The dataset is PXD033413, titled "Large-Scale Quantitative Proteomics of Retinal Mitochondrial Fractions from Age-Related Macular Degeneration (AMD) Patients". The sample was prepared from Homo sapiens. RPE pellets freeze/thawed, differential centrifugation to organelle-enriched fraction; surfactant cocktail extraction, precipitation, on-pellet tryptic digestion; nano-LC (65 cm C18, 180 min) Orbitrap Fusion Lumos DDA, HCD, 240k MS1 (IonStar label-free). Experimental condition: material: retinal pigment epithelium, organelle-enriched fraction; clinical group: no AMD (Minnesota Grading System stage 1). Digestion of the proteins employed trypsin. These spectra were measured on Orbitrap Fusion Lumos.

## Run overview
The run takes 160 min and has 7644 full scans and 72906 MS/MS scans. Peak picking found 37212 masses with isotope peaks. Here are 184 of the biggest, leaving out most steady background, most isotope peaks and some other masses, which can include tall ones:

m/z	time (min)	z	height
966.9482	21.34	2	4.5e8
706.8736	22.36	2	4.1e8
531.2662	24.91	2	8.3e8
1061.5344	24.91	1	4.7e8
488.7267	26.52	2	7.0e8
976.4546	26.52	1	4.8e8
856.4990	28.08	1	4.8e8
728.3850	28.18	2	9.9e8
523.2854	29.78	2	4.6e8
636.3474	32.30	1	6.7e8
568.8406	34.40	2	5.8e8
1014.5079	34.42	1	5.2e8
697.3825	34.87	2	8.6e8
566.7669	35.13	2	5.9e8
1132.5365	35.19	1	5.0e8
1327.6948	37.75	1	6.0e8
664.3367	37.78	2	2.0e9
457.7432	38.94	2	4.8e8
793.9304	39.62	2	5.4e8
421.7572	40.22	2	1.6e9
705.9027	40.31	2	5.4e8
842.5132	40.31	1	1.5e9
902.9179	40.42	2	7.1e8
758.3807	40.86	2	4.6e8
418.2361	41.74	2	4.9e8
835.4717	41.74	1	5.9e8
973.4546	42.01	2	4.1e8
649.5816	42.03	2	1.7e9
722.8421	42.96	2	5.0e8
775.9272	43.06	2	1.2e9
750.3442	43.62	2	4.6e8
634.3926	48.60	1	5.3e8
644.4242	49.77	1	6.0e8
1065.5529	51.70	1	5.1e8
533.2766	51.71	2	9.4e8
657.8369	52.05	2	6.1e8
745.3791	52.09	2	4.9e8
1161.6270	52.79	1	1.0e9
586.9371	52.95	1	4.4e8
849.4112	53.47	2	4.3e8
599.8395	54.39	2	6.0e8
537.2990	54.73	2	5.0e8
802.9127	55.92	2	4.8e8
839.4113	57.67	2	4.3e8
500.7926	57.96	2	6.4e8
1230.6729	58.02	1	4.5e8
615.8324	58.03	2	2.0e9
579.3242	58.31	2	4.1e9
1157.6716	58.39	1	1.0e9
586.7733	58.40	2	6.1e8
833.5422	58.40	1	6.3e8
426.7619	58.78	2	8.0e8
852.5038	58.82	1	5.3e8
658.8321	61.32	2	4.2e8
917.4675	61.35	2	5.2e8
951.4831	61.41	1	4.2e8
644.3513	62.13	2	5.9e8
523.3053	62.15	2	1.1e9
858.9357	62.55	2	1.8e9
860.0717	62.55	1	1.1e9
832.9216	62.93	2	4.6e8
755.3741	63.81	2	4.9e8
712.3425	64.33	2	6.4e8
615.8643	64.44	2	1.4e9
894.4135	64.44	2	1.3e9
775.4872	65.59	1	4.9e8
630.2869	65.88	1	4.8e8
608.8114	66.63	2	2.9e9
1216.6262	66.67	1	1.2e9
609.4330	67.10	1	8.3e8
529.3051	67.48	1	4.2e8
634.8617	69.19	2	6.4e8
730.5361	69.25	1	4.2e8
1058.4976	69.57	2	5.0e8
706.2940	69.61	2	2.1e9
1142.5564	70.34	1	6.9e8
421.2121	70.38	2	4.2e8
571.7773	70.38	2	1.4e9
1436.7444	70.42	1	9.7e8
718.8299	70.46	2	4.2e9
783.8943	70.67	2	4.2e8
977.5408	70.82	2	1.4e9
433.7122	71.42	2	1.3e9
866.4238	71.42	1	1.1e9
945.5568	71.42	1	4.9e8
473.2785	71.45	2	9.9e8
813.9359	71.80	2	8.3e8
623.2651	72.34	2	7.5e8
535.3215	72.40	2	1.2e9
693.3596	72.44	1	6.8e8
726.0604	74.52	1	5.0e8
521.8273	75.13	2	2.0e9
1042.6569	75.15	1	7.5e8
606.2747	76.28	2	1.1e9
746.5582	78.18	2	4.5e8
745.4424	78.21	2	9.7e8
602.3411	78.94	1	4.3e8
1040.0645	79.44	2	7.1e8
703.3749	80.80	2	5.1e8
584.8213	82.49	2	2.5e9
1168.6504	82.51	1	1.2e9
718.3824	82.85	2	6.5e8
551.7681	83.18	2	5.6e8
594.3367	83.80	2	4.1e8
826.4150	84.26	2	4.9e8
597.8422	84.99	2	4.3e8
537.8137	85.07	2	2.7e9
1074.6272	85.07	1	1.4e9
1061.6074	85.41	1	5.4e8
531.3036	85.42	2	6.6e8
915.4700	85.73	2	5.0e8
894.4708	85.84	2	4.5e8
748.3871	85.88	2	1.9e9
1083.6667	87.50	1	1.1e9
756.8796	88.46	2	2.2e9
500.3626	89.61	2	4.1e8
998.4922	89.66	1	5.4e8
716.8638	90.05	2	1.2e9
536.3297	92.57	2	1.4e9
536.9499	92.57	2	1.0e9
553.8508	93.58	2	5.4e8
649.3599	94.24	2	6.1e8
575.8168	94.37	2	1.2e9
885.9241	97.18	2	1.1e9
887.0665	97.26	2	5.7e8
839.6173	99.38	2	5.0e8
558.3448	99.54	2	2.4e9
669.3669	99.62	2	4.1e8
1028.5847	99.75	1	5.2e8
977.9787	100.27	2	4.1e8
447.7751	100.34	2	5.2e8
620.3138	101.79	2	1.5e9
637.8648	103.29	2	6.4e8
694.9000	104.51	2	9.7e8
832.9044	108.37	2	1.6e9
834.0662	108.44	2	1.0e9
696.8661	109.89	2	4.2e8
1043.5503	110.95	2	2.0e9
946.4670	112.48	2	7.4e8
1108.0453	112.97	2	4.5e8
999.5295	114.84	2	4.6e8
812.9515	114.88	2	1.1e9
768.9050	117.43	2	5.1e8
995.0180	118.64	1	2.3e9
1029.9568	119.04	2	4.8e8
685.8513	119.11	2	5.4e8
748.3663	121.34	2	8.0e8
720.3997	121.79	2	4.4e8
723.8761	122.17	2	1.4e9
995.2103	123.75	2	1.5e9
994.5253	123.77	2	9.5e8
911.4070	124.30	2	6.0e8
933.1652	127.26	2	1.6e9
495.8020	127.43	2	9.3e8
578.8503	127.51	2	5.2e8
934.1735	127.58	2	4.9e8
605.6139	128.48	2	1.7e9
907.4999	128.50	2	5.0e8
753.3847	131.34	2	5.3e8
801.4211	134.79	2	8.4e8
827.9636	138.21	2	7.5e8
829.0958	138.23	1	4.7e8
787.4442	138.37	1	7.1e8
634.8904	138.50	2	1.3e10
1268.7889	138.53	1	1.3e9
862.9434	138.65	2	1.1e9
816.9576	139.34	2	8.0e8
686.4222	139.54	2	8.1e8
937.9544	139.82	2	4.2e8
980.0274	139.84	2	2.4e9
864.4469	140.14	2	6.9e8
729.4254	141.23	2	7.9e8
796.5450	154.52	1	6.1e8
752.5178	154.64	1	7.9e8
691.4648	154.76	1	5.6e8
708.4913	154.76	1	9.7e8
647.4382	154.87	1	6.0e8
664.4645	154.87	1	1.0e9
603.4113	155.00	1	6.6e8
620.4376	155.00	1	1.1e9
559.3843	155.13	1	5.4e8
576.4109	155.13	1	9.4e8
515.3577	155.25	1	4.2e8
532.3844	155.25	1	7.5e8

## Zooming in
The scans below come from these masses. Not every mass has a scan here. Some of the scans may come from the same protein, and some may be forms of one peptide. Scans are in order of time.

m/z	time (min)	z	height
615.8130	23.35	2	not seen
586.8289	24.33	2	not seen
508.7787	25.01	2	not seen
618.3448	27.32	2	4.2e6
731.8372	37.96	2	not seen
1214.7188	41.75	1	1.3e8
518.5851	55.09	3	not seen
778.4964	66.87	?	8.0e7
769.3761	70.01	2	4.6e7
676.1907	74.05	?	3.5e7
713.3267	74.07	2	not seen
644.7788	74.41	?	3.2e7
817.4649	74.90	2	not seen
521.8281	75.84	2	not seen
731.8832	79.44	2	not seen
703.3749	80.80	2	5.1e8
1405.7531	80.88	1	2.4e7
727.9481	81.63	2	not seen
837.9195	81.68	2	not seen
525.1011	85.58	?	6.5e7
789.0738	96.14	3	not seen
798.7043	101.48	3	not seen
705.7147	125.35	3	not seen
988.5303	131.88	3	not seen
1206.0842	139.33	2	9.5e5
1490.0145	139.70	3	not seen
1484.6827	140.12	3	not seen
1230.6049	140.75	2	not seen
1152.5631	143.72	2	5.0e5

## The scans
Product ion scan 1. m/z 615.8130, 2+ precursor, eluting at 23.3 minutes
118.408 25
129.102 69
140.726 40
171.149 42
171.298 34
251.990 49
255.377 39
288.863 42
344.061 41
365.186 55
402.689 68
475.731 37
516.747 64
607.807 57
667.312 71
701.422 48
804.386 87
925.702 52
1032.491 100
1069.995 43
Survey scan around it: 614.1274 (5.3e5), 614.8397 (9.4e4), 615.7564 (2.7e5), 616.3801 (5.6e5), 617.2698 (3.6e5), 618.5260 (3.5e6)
Assignment: VVVEHGTYGNR, good, 90%
Interpreted peaks:
y6 667.312
y7 804.386
y7^2 402.689
y9 1032.491
y9^2 516.747
a2 171.149

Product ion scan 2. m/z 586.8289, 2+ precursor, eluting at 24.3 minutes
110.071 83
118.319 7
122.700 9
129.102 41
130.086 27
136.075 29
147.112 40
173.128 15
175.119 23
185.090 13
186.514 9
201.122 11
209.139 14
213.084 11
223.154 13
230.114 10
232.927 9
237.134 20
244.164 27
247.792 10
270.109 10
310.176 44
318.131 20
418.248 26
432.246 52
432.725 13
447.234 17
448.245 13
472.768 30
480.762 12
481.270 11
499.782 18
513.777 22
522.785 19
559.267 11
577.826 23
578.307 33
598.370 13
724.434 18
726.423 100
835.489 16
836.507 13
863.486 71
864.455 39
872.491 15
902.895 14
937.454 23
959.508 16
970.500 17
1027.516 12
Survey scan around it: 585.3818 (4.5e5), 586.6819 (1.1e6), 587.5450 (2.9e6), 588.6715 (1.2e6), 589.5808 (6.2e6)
Assignment: RLNTLQHYK, good, 95%
Interpreted peaks:
y1 147.112
y2 310.176
y3 447.234
b5 598.370
b6 726.423
b7 863.486
b7^2 432.246
b8^2 513.777
y1-H2O 129.102
y1-NH3 130.086
a7 835.489
p-H2O^2 577.826
imm. H 110.071
imm. Y 136.075

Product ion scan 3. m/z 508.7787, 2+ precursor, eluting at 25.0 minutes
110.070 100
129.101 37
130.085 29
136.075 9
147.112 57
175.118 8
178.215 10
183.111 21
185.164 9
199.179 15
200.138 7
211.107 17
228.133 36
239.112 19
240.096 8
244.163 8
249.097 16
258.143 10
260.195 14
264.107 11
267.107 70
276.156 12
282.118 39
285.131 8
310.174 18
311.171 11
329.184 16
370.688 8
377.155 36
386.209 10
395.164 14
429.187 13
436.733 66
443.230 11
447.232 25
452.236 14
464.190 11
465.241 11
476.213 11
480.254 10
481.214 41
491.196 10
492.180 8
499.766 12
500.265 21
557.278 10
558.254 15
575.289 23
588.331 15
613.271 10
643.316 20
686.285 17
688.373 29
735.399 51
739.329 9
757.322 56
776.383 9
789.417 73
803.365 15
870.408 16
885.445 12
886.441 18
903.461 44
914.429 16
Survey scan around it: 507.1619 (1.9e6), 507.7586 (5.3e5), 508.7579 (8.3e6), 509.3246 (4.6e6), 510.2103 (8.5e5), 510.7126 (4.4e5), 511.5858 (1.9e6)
Compared with scan 2, the neutral mass is about 156.10 Da lighter. The peaks in common include that scan's y1, y2 and y3.
Assignment: LNTLQHYK, firm, 99%
Interpreted peaks:
y1 147.112
y2 310.174
y3 447.232
y4 575.289
y5 688.373
y6 789.417
y7 903.461
y7^2 452.236
b2 228.133
y1-H2O 129.101
y1-NH3 130.085
y4-H2O 557.278
y6-H2O^2 386.209
y7-H2O 885.445
y7-NH3 886.441
y7-H2O^2 443.230
b2-NH3 211.107
b3-H2O 311.171
a2 200.138
p-H2O^2 499.766
p-NH3^2 500.265
int QHY 429.187
int TLQH 480.254
imm. H 110.070
imm. Y 136.075

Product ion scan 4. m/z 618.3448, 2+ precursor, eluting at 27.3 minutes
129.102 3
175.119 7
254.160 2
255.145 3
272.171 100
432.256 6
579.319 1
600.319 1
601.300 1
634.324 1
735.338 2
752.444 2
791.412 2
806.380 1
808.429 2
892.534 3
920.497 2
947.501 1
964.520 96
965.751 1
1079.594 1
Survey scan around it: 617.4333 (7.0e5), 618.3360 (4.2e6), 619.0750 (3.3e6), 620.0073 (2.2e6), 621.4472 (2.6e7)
Assignment: GVPLTQRPDPR, good, 90%
Interpreted peaks:
y1 175.119
y2 272.171
y9 1079.594
b7 752.444
b9 964.520
y2-H2O 254.160
y2-NH3 255.145
b9-NH3 947.501
a2 129.102

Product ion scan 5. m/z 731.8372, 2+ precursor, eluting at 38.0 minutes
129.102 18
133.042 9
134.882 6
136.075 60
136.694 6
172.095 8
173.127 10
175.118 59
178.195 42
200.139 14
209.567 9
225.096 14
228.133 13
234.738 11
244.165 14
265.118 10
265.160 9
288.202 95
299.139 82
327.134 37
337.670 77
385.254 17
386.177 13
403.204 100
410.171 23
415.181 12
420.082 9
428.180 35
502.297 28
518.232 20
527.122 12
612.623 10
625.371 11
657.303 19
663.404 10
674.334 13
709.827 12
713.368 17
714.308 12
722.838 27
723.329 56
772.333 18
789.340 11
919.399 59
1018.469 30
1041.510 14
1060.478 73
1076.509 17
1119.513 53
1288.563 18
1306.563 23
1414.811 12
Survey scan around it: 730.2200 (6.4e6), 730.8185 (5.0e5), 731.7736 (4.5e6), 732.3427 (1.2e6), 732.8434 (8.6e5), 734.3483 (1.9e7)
Assignment: YYTVFDRDNNR, firm, 99%
Interpreted peaks:
y1 175.118
y3 403.204
y4 518.232
y5 674.334
y5^2 337.670
b2 327.134
b3 428.180
b6 789.340
b8 1060.478
b10 1288.563
y3-NH3 386.177
y5-NH3 657.303
y6-NH3 772.333
y7-NH3 919.399
y8-NH3 1018.469
y9-NH3 1119.513
b3-H2O 410.171
a2 299.139
p-H2O^2 722.838
p-NH3^2 723.329
int YT 265.118
imm. Y 136.075

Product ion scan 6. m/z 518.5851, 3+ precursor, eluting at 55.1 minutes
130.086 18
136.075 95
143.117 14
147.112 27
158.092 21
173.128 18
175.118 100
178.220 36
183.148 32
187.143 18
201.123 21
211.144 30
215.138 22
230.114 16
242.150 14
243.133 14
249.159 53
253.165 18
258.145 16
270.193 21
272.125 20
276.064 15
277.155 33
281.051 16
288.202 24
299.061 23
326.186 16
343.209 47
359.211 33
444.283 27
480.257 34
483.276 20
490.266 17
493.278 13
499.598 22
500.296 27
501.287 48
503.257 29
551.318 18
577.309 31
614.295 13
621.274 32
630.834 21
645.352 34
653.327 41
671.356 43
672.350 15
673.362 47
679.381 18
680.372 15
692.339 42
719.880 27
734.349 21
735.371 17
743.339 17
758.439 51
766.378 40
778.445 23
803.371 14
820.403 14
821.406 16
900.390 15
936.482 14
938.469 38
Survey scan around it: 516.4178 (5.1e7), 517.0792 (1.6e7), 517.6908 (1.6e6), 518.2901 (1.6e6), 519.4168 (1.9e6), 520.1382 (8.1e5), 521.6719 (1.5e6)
Assignment: KMVDM[+15.9949]LQDSFPAR, good, 90%; else KM[+15.9949]VDMLQDSFPAR, speculative, 10%
Interpreted peaks for the leading candidate:
y1 175.118
y3 343.209
y5 577.309
y6 692.339
y7 820.403
b3 359.211
b5 621.274
b6 734.349
y1-NH3 158.092
y3-NH3 326.186
y7-NH3 803.371
Probable co-eluting peptide: SGIVQYLQK, charge 2, m/z 518.29; its peaks: y1 147.112, b3 258.145, y4 551.318, y5 679.381, y6 778.445

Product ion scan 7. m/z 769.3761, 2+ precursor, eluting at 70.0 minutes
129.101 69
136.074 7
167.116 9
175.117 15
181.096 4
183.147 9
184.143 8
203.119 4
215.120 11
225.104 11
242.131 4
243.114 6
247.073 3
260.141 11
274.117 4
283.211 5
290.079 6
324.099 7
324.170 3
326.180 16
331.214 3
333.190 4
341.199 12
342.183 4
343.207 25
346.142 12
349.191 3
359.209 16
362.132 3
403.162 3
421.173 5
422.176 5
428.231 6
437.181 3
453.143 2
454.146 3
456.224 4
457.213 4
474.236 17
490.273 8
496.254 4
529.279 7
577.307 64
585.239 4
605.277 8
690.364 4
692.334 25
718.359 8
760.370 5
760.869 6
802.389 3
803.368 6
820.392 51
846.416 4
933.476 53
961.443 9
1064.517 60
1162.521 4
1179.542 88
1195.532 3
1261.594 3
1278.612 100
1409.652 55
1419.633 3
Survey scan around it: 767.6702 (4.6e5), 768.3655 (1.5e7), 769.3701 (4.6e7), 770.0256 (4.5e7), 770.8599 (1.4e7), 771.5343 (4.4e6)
Compared with scan 6, this peptide measures about 16.00 Da lighter. The peaks in common include that scan's b3, y1, y3, y5, y6 and y7. Shifted by that mass: scan 6's b5 to 605.277, b6 to 718.359.
Assignment: KMVDMLQDSFPAR, firm, 99%
Interpreted peaks:
y1 175.117
y3 343.207
y4 490.273
y5 577.307
y6 692.334
y7 820.392
y8 933.476
y9 1064.517
y10 1179.542
y11 1278.612
y12 1409.652
b2 260.141
b3 359.209
b4 474.236
b5 605.277
b6 718.359
b7 846.416
b8 961.443
y3-NH3 326.180
y7-H2O 802.389
y7-NH3 803.368
y10-NH3 1162.521
y11-NH3 1261.594
b2-H2O 242.131
b2-NH3 243.114
b3-H2O 341.199
b3-NH3 342.183
b4-H2O 456.224
b4-NH3 457.213
a3 331.214
a6 690.364
p-H2O^2 760.370
p-NH3^2 760.869
int DM 247.073
int MVD 346.142

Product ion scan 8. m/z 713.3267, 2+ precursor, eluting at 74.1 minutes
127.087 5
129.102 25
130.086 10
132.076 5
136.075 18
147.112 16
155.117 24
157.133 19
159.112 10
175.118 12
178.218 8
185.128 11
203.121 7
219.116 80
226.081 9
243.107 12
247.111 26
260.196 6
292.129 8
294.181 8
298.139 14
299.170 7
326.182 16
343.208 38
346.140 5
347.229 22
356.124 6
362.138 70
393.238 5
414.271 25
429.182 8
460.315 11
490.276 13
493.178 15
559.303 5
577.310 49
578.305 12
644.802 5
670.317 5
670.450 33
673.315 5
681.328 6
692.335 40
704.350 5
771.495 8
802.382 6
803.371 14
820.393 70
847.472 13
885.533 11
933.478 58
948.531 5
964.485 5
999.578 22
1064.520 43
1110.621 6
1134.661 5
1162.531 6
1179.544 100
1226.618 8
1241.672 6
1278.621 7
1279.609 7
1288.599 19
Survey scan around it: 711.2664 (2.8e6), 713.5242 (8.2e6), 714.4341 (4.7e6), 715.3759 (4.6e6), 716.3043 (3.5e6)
Against scan 6, this peptide measures about 128.09 Da lighter. Recurring here: that scan's y1, y3, y5, y6 and y7. Moved by the same mass: scan 6's b5 to 493.178 (b4 here).
Assignment: M[+15.9949]VDMLQDSFPAR, firm, 99%
Interpreted peaks:
y1 175.118
y3 343.208
y4 490.276
y5 577.310
y6 692.335
y7 820.393
y8 933.478
y9 1064.520
y10 1179.544
y11 1278.621
b2 247.111
b3 362.138
b4 493.178
y3-NH3 326.182
y5-H2O 559.303
y7-H2O 802.382
y7-NH3 803.371
b3-CH4SO 298.139
b4-CH4SO 429.182
b6-CH4SO 670.317
a2 219.116
p-CH4SO^2 681.328
int VDM 346.140

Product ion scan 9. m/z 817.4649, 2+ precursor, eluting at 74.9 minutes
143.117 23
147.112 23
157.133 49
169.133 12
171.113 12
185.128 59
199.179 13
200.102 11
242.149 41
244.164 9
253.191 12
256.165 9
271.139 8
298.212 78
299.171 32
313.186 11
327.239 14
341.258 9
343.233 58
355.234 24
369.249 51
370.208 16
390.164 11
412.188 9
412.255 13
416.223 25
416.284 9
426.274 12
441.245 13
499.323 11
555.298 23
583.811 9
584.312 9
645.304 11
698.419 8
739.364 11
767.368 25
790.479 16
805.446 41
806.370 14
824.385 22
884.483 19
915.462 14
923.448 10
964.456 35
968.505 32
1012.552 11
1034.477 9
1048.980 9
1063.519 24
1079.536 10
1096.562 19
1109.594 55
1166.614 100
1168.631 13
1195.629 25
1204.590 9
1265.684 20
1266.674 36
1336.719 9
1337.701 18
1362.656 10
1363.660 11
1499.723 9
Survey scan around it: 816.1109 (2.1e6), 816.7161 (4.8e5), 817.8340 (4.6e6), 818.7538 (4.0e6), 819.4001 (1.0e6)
Assignment: ALLAVGPGAGEAQGVPVK, firm, 99%
Interpreted peaks:
y1 147.112
y3 343.233
y5 499.323
y7 698.419
y9 884.483
y12 1109.594
y12^2 555.298
y13 1166.614
y13^2 583.811
y14 1265.684
y15 1336.719
b2 185.128
b3 298.212
b4 369.249
a2 157.133
int AV-CO 143.117
int AV 171.113
int AQ 200.102
y13^2+i 584.312

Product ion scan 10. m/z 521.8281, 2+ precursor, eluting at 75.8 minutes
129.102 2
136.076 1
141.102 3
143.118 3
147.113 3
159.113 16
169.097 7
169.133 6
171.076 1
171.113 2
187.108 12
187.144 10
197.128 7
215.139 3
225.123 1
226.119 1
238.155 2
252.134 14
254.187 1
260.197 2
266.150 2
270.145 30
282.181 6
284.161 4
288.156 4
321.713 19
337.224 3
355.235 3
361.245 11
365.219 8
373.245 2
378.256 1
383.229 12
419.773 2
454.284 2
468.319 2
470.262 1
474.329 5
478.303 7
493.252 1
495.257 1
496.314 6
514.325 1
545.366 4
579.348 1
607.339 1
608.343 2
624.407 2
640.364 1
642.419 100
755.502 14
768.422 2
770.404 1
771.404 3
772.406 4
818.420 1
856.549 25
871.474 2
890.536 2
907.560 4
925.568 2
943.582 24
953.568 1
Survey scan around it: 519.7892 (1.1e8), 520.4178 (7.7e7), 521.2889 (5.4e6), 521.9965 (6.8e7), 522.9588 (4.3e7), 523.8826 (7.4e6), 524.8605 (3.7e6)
Assignment: VSTLPAITLK, firm, 99%
Interpreted peaks:
y1 147.113
y2 260.197
y3 361.245
y4 474.329
y5 545.366
y6 642.419
y6^2 321.713
y7 755.502
y7^2 378.256
y8 856.549
y9 943.582
b2 187.108
b3 288.156
y1-H2O 129.102
y6-H2O 624.407
y8-H2O^2 419.773
y9-H2O 925.568
b2-H2O 169.097
b3-H2O 270.145
b4-H2O 383.229
a2 159.113
int TL-CO 187.144
int TL-H2O 197.128
int TL 215.139
int LPA 282.181
int PAITL 496.314

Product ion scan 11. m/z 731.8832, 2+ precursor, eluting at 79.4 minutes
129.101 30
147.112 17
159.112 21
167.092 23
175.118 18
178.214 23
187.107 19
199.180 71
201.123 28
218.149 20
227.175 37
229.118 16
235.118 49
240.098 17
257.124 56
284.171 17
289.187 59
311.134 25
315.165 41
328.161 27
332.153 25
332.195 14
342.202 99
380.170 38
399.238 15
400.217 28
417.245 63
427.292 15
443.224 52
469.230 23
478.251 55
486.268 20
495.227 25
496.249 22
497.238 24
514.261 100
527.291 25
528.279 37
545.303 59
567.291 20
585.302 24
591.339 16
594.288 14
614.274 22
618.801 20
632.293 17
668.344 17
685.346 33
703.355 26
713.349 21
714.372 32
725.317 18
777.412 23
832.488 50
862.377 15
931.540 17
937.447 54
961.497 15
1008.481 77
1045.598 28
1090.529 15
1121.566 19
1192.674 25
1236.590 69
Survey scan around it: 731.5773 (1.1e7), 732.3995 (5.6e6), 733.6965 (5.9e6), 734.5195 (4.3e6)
Assignment: LLDIAC[+57.0215]WIH[+57.0215]HK, fair, 75%; else another sequence or form, speculative, 25%
Interpreted peaks:
y1 147.112
y2 284.171
y3 478.251
y4 591.339
y5 777.412
y6 937.447
y6^2 469.230
y7 1008.481
y8 1121.566
y9 1236.590
y9^2 618.801
b2 227.175
b3 342.202
y1-H2O 129.101
b6-H2O 668.344
a2 199.180

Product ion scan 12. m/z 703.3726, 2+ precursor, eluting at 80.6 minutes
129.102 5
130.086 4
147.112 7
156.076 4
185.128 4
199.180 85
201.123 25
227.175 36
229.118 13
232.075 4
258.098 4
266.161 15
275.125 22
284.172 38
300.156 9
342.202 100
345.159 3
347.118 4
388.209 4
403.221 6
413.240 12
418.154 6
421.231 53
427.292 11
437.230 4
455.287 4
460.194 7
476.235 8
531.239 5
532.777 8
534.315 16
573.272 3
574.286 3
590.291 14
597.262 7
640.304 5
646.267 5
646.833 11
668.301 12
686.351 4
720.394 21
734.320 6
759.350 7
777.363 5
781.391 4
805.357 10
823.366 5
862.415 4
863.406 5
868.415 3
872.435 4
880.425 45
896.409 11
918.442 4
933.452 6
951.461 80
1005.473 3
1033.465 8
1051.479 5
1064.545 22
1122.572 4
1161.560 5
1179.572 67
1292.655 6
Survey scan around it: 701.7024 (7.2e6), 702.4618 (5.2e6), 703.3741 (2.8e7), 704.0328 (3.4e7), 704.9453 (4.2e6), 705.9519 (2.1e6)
Assignment: LLDIAC[+57.0215]WIHHK, firm, 99%
Interpreted peaks:
y1 147.112
y2 284.172
y3 421.231
y4 534.315
y5 720.394
y6 880.425
y7 951.461
y7^2 476.235
y8 1064.545
y8^2 532.777
y9 1179.572
y9^2 590.291
y10 1292.655
y10^2 646.833
b2 227.175
b3 342.202
b4 455.287
b6 686.351
b7 872.435
b9 1122.572
y1-H2O 129.102
y1-NH3 130.086
y2-H2O 266.161
y3-H2O 403.221
y6-NH3 863.406
y9-H2O 1161.560
a2 199.180
a4 427.292
int IA 185.128
int LD-CO 201.123
int LD 229.118
int AC[+57.0215] 232.075
int HH 275.125
int DIA 300.156
int IAC[+57.0215] 345.159
int C[+57.0215]W 347.118
int IHH 388.209
int LDIA 413.240
int AC[+57.0215]W 418.154
int WIH 437.230
int IAC[+57.0215]W 531.239
int WIHH 574.286
int C[+57.0215]WIH 597.262

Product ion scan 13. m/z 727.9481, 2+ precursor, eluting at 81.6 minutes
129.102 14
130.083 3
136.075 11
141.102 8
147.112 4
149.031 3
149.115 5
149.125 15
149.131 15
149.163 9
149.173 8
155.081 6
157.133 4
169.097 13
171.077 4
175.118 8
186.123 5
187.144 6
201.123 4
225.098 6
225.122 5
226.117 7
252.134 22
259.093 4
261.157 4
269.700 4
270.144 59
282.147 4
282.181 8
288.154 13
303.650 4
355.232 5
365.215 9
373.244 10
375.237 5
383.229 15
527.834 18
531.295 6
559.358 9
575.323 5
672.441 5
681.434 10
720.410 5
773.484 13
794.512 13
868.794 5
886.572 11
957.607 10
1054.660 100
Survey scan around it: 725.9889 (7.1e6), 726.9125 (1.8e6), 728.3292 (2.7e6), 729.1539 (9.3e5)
Against scan 10, the neutral mass is about 412.24 Da heavier. Recurring here: that scan's b3 and y1. Moved by the same mass: scan 10's y2 to 672.441 (y6 here), y3 to 773.484 (y7 here), y4 to 886.572 (y8 here), y5 to 957.607 (y9 here), y6 to 1054.660 (y10 here).
Assignment: VSTLPAITLK[+57.0215]LGGK, fair, 70%; else another sequence or form, speculative, 30%
Interpreted peaks:
y1 147.112
y3 261.157
y5 559.358
y6 672.441
y7 773.484
y8 886.572
y9 957.607
y10 1054.660
y10^2 527.834
b3 288.154
y1-H2O 129.102
y2-H2O 186.123
b2-H2O 169.097
b3-H2O 270.144
b4-H2O 383.229
int LPA 282.181

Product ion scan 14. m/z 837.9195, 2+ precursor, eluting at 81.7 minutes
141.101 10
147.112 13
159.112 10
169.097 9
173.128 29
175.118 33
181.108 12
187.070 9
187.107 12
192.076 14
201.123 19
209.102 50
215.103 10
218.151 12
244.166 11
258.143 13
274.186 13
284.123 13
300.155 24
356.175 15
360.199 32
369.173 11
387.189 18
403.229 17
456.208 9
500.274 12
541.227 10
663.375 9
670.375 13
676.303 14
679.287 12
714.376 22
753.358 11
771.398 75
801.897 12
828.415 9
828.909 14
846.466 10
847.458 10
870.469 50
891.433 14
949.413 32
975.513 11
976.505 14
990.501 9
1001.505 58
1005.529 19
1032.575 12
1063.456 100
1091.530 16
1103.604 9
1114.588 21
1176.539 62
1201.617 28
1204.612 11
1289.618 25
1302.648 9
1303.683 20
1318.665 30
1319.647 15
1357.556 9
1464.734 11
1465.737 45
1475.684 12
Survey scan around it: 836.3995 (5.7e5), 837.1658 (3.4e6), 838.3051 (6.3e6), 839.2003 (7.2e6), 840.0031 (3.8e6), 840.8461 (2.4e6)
Assignment: VDTGTSLMVGPVDEVR, firm, 99%
Interpreted peaks:
y1 175.118
y2 274.186
y3 403.229
y6 714.376
y7 771.398
y8 870.469
y9 1001.505
y10 1114.588
y11 1201.617
b2 215.103
b5-H2O 456.208
a2 187.107
p-H2O^2 828.909
int GPVD 369.173

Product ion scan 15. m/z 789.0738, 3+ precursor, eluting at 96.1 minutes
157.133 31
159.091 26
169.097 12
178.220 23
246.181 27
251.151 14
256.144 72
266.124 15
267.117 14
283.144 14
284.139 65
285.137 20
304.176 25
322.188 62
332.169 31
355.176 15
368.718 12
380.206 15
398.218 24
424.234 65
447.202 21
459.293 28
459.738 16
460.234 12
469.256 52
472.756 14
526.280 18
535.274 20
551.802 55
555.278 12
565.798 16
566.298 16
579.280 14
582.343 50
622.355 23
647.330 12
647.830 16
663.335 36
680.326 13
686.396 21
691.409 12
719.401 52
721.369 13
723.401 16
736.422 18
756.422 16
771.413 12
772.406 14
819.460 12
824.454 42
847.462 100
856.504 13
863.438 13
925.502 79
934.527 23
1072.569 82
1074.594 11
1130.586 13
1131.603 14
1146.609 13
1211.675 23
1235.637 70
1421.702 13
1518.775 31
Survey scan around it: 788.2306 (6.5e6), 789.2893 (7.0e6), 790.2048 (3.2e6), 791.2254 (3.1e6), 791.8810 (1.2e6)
Assignment: AIHFIHQPWYFTTTYNVVK, firm, 99%
Interpreted peaks:
y2 246.181
y4 459.293
y5 622.355
y6 723.401
y7 824.454
y8 925.502
y9 1072.569
y10 1235.637
y11 1421.702
y12 1518.775
b3 322.188
b4 469.256
b5 582.343
b6 719.401
b7 847.462
b7^2 424.234
b8^2 472.756
b9 1130.586
b9^2 565.798
b10^2 647.330
b3-H2O 304.176
b14-H2O^2 863.438
a2 157.133
a6 691.409
a7 819.460
int IH 251.151
int PW-CO 256.144
int HQ 266.124
int PW 284.139
int HF 285.137
int IHF 398.218
int PWY 447.202
int FIHQ 526.280
imm. W 159.091
b9^2+i 566.298
b10^2+i 647.830

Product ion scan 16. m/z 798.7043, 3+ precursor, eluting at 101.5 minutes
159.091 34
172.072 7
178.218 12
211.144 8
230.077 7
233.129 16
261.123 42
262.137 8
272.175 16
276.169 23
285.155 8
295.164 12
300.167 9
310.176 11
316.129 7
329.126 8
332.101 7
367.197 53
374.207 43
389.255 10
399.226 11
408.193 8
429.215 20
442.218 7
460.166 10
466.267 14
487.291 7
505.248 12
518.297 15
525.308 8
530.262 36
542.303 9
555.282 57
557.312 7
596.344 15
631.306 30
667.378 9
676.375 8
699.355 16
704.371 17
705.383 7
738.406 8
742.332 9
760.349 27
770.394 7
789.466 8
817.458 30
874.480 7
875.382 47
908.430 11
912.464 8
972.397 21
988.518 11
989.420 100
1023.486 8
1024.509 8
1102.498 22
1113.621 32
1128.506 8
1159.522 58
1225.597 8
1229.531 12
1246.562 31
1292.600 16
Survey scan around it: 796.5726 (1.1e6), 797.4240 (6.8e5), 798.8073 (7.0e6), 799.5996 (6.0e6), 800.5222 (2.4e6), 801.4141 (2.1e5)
Assignment: FKLEWLGNC[+57.0215]SGLNDETYGYK, firm, 99%
Interpreted peaks:
y2 310.176
y3 367.197
y4 530.262
y5 631.306
y6 760.349
y7 875.382
y8 989.420
y9 1102.498
y10 1159.522
y11 1246.562
b2 276.169
b3 389.255
b4 518.297
b5 704.371
b6 817.458
b7 874.480
b8 988.518
b11 1292.600
y6-H2O 742.332
y8-NH3 972.397
y11-NH3 1229.531
a5 676.375
a6 789.466
int GN 172.072
int ND 230.077
int WL-CO 272.175
int LGN 285.155
int WL 300.167
int EW 316.129
int GNC[+57.0215] 332.101
int LEW 429.215
int NDET 460.166
imm. W 159.091

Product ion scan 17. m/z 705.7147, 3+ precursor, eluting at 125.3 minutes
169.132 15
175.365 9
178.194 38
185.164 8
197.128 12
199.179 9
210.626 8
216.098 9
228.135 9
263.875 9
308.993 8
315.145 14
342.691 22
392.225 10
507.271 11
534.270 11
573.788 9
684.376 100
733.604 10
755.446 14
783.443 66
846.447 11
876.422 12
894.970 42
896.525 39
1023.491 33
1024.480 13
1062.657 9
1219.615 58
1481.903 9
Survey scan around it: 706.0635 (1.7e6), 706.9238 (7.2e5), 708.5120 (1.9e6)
Assignment: RISVNNVLPVFDNLMQQK, good, 90%
Interpreted peaks:
y4 534.270
y7 876.422
y8 1023.491
y10 1219.615
b6 684.376
b6^2 342.691
b7 783.443
b7^2 392.225
b8 896.525
a7 755.446
int PV-CO 169.132
int PV 197.128
int NL 228.135

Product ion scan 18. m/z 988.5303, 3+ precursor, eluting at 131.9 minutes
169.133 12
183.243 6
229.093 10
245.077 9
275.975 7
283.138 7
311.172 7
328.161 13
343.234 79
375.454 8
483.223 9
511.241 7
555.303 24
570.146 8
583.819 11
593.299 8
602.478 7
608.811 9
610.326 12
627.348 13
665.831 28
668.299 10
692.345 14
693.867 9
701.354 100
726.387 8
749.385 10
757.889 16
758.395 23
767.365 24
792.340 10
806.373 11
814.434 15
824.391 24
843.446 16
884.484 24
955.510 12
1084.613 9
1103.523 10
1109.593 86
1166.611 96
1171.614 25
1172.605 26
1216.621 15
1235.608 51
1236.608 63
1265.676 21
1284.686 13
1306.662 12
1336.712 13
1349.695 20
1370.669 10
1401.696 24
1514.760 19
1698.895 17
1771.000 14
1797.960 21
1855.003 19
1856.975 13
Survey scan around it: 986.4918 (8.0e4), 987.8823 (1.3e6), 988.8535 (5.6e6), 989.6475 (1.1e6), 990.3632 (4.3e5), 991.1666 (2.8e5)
Relative to scan 9, the neutral mass is about 1329.65 Da heavier. Shared peaks include that scan's y3, y9, y12, y12^2, y13, y13^2, y14 and y15. Moved by the same mass: scan 9's b2 to 1514.760 (b13 here), b4 to 1698.895 (b15 here).
Assignment: EDVEYRPLTLNALLAVGPGAGEAQGVPVK, firm, 99%
Interpreted peaks:
y3 343.234
y9 884.484
y10 955.510
y12 1109.593
y12^2 555.303
y13 1166.611
y13^2 583.819
y14 1265.676
y15 1336.712
b2 245.077
b6 792.340
b9 1103.523
b10 1216.621
b10^2 608.811
b11^2 665.831
b12 1401.696
b12^2 701.354
b13 1514.760
b13^2 757.889
b14^2 814.434
b15 1698.895
b16 1797.960
b17 1855.003
b12-H2O^2 692.345
b13-NH3^2 749.385
int GPGA 283.138
int VGPG 311.172
b13^2+i 758.395

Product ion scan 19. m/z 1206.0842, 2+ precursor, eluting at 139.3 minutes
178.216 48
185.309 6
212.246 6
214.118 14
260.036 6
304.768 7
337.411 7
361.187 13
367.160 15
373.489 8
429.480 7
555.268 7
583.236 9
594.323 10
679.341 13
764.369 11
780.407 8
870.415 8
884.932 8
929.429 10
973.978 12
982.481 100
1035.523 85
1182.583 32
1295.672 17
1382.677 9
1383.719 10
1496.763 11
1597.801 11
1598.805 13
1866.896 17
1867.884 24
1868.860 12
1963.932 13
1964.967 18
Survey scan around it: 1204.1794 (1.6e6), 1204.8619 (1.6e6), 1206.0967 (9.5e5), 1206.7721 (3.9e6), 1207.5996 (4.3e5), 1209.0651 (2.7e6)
Assignment: VNFSPPGDTNSLFPGTWYLE[+14.0157]R, tentative, 60%; else VNFSPPGDTNSLFPGTWYLER[+14.0157], speculative, 25%; else another sequence or form, speculative, 15%
Interpreted peaks for the leading candidate:
y4 594.323
y5 780.407
y8 1035.523
y9 1182.583
y10 1295.672
y12 1496.763
y13 1597.801
y16 1866.896
y17 1963.932
y17^2 982.481
b2 214.118
b3 361.187
y17-NH3^2 973.978
int PPGD 367.160
y13+i 1598.805
y16+i 1867.884

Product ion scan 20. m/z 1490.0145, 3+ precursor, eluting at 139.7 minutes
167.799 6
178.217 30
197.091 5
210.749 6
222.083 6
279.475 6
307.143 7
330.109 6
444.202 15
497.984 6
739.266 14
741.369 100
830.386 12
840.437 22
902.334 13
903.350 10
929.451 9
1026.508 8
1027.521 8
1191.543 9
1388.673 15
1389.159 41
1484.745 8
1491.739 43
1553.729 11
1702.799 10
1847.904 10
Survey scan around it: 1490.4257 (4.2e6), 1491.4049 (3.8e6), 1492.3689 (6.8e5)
Assignment: NYM[+15.9949]DAQYYGEIGIGTPPQC[+57.0215]FTVVFDTGSSNLWVPSIHC[+57.0215]K, good, 90%
Interpreted peaks:
y2 307.143
y3 444.202
y6 741.369
y7 840.437
y8 1026.508
y13 1484.745
y16 1847.904
y24^2 1388.673
b6 739.266
b7 902.334
y8+i 1027.521

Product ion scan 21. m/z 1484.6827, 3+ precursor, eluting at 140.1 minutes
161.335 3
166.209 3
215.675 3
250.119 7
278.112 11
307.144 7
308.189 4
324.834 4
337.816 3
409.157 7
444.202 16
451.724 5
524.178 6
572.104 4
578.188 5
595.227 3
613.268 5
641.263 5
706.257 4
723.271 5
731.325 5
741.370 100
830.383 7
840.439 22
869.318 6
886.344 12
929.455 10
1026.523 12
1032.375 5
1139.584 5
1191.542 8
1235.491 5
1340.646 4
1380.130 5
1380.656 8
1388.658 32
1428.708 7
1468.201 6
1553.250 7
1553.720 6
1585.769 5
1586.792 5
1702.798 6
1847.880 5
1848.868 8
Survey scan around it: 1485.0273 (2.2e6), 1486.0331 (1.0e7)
Relative to scan 20, this peptide measures about 16.00 Da lighter. Shared peaks include scan 20's y2, y3, y6, y7, y8, y16 and y24^2. Shifted by that mass: scan 20's b6 to 723.271, b7 to 886.344.
Assignment: NYMDAQYYGEIGIGTPPQC[+57.0215]FTVVFDTGSSNLWVPSIHC[+57.0215]K, good, 90%
Interpreted peaks:
y2 307.144
y3 444.202
y6 741.370
y7 840.439
y8 1026.523
y9 1139.584
y14 1585.769
y16 1847.880
y24^2 1388.658
b2 278.112
b3 409.157
b4 524.178
b5 595.227
b6 723.271
b7 886.344
b10 1235.491
y24-NH3^2 1380.130
b5-NH3 578.188
b6-NH3 706.257
b7-NH3 869.318
b8-NH3 1032.375
a2 250.119
y16+i 1848.868

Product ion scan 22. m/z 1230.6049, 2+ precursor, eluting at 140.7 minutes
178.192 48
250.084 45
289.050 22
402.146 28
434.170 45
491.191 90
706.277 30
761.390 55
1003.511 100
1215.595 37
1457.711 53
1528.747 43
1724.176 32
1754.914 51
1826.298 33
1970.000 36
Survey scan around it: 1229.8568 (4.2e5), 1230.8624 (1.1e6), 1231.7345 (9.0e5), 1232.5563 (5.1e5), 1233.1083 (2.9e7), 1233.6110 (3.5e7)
Assignment: RFQTIDIEPDIEALLSQGPSC[+57.0215]A, good, 90%
Interpreted peaks:
y2 250.084
y4 434.170
y5 491.191
y7 706.277
b6 761.390
b8 1003.511
b10 1215.595
b12 1457.711
b13 1528.747
b15 1754.914
b17 1970.000

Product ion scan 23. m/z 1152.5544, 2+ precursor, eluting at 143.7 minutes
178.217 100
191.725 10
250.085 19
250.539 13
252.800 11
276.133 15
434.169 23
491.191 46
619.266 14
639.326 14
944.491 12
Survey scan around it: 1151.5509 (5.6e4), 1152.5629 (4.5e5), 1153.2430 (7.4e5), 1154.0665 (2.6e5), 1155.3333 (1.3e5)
Relative to scan 22, the neutral mass is about 156.10 Da lighter. Shared peaks include that scan's y2, y4 and y5.
Assignment: FQTIDIEPDIEALLSQGPSC[+57.0215]A, tentative, 60%; else another sequence or form, tentative, 40%
Interpreted peaks:
y2 250.085
y4 434.169
y5 491.191
b2 276.133

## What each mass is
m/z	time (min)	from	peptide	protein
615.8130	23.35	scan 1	VVVEHGTYGNR	DTD2
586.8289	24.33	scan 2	RLNTLQHYK	PLXNB1 (or a close relative)
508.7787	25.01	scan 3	LNTLQHYK	PLXNB1 (or a close relative)
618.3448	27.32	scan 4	GVPLTQRPDPR	PLXNB1
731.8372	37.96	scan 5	YYTVFDRDNNR	CTSD
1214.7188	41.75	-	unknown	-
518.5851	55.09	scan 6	KMVDM[+15.9949]LQDSFPAR (site uncertain)	RLBP1
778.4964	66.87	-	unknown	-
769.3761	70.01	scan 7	KMVDMLQDSFPAR	RLBP1
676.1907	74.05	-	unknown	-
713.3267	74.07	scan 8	M[+15.9949]VDMLQDSFPAR	RLBP1
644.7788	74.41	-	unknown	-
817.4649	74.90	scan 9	ALLAVGPGAGEAQGVPVK	PLXNB1
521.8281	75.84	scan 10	VSTLPAITLK	CTSD
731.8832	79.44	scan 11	LLDIAC[+57.0215]WIH[+57.0215]HK (uncertain)	CTSD, if the peptide is right
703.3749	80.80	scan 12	LLDIAC[+57.0215]WIHHK	CTSD
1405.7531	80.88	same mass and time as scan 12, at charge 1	LLDIAC[+57.0215]WIHHK	CTSD
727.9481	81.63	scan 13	VSTLPAITLK[+57.0215]LGGK (uncertain)	CTSD, if the peptide is right
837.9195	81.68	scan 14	VDTGTSLMVGPVDEVR	CTSD
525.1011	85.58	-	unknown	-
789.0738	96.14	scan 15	AIHFIHQPWYFTTTYNVVK	RLBP1
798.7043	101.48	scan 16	FKLEWLGNC[+57.0215]SGLNDETYGYK	ATP1B1
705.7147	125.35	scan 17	RISVNNVLPVFDNLMQQK	CTSD
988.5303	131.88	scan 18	EDVEYRPLTLNALLAVGPGAGEAQGVPVK	PLXNB1
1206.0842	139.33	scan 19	VNFSPPGDTNSLFPGTWYLE[+14.0157]R (site uncertain)	HMGCS2
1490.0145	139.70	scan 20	NYM[+15.9949]DAQYYGEIGIGTPPQC[+57.0215]FTVVFDTGSSNLWVPSIHC[+57.0215]K	CTSD
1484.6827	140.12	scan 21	NYMDAQYYGEIGIGTPPQC[+57.0215]FTVVFDTGSSNLWVPSIHC[+57.0215]K	CTSD
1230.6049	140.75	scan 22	RFQTIDIEPDIEALLSQGPSC[+57.0215]A	GPX1
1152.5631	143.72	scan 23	FQTIDIEPDIEALLSQGPSC[+57.0215]A (uncertain)	GPX1, if the peptide is right

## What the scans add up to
- Scans 2, 3, 4, 9 and 18: 5 peptides of Plexin-B1 (PLXNB1, O43157). These scans cover residues 1742-1770, 1791-1801 and 1832-1840 of its 2135 residues. 2 of the peptides could also come from a close relative.
- Scans 5, 10, 12, 14, 17, 20 and 21: 6 peptides of Cathepsin D (CTSD, P07339). These scans cover residues 73-122, 205-222, 294-309, 332-341 and 393-403 of its 412 residues. Scans 11 and 13 may belong here too.
- Scans 6, 7, 8 and 15: 3 peptides of Retinaldehyde-binding protein 1 (RLBP1, P12271). These scans cover residues 222-234 and 237-255 of its 317 residues.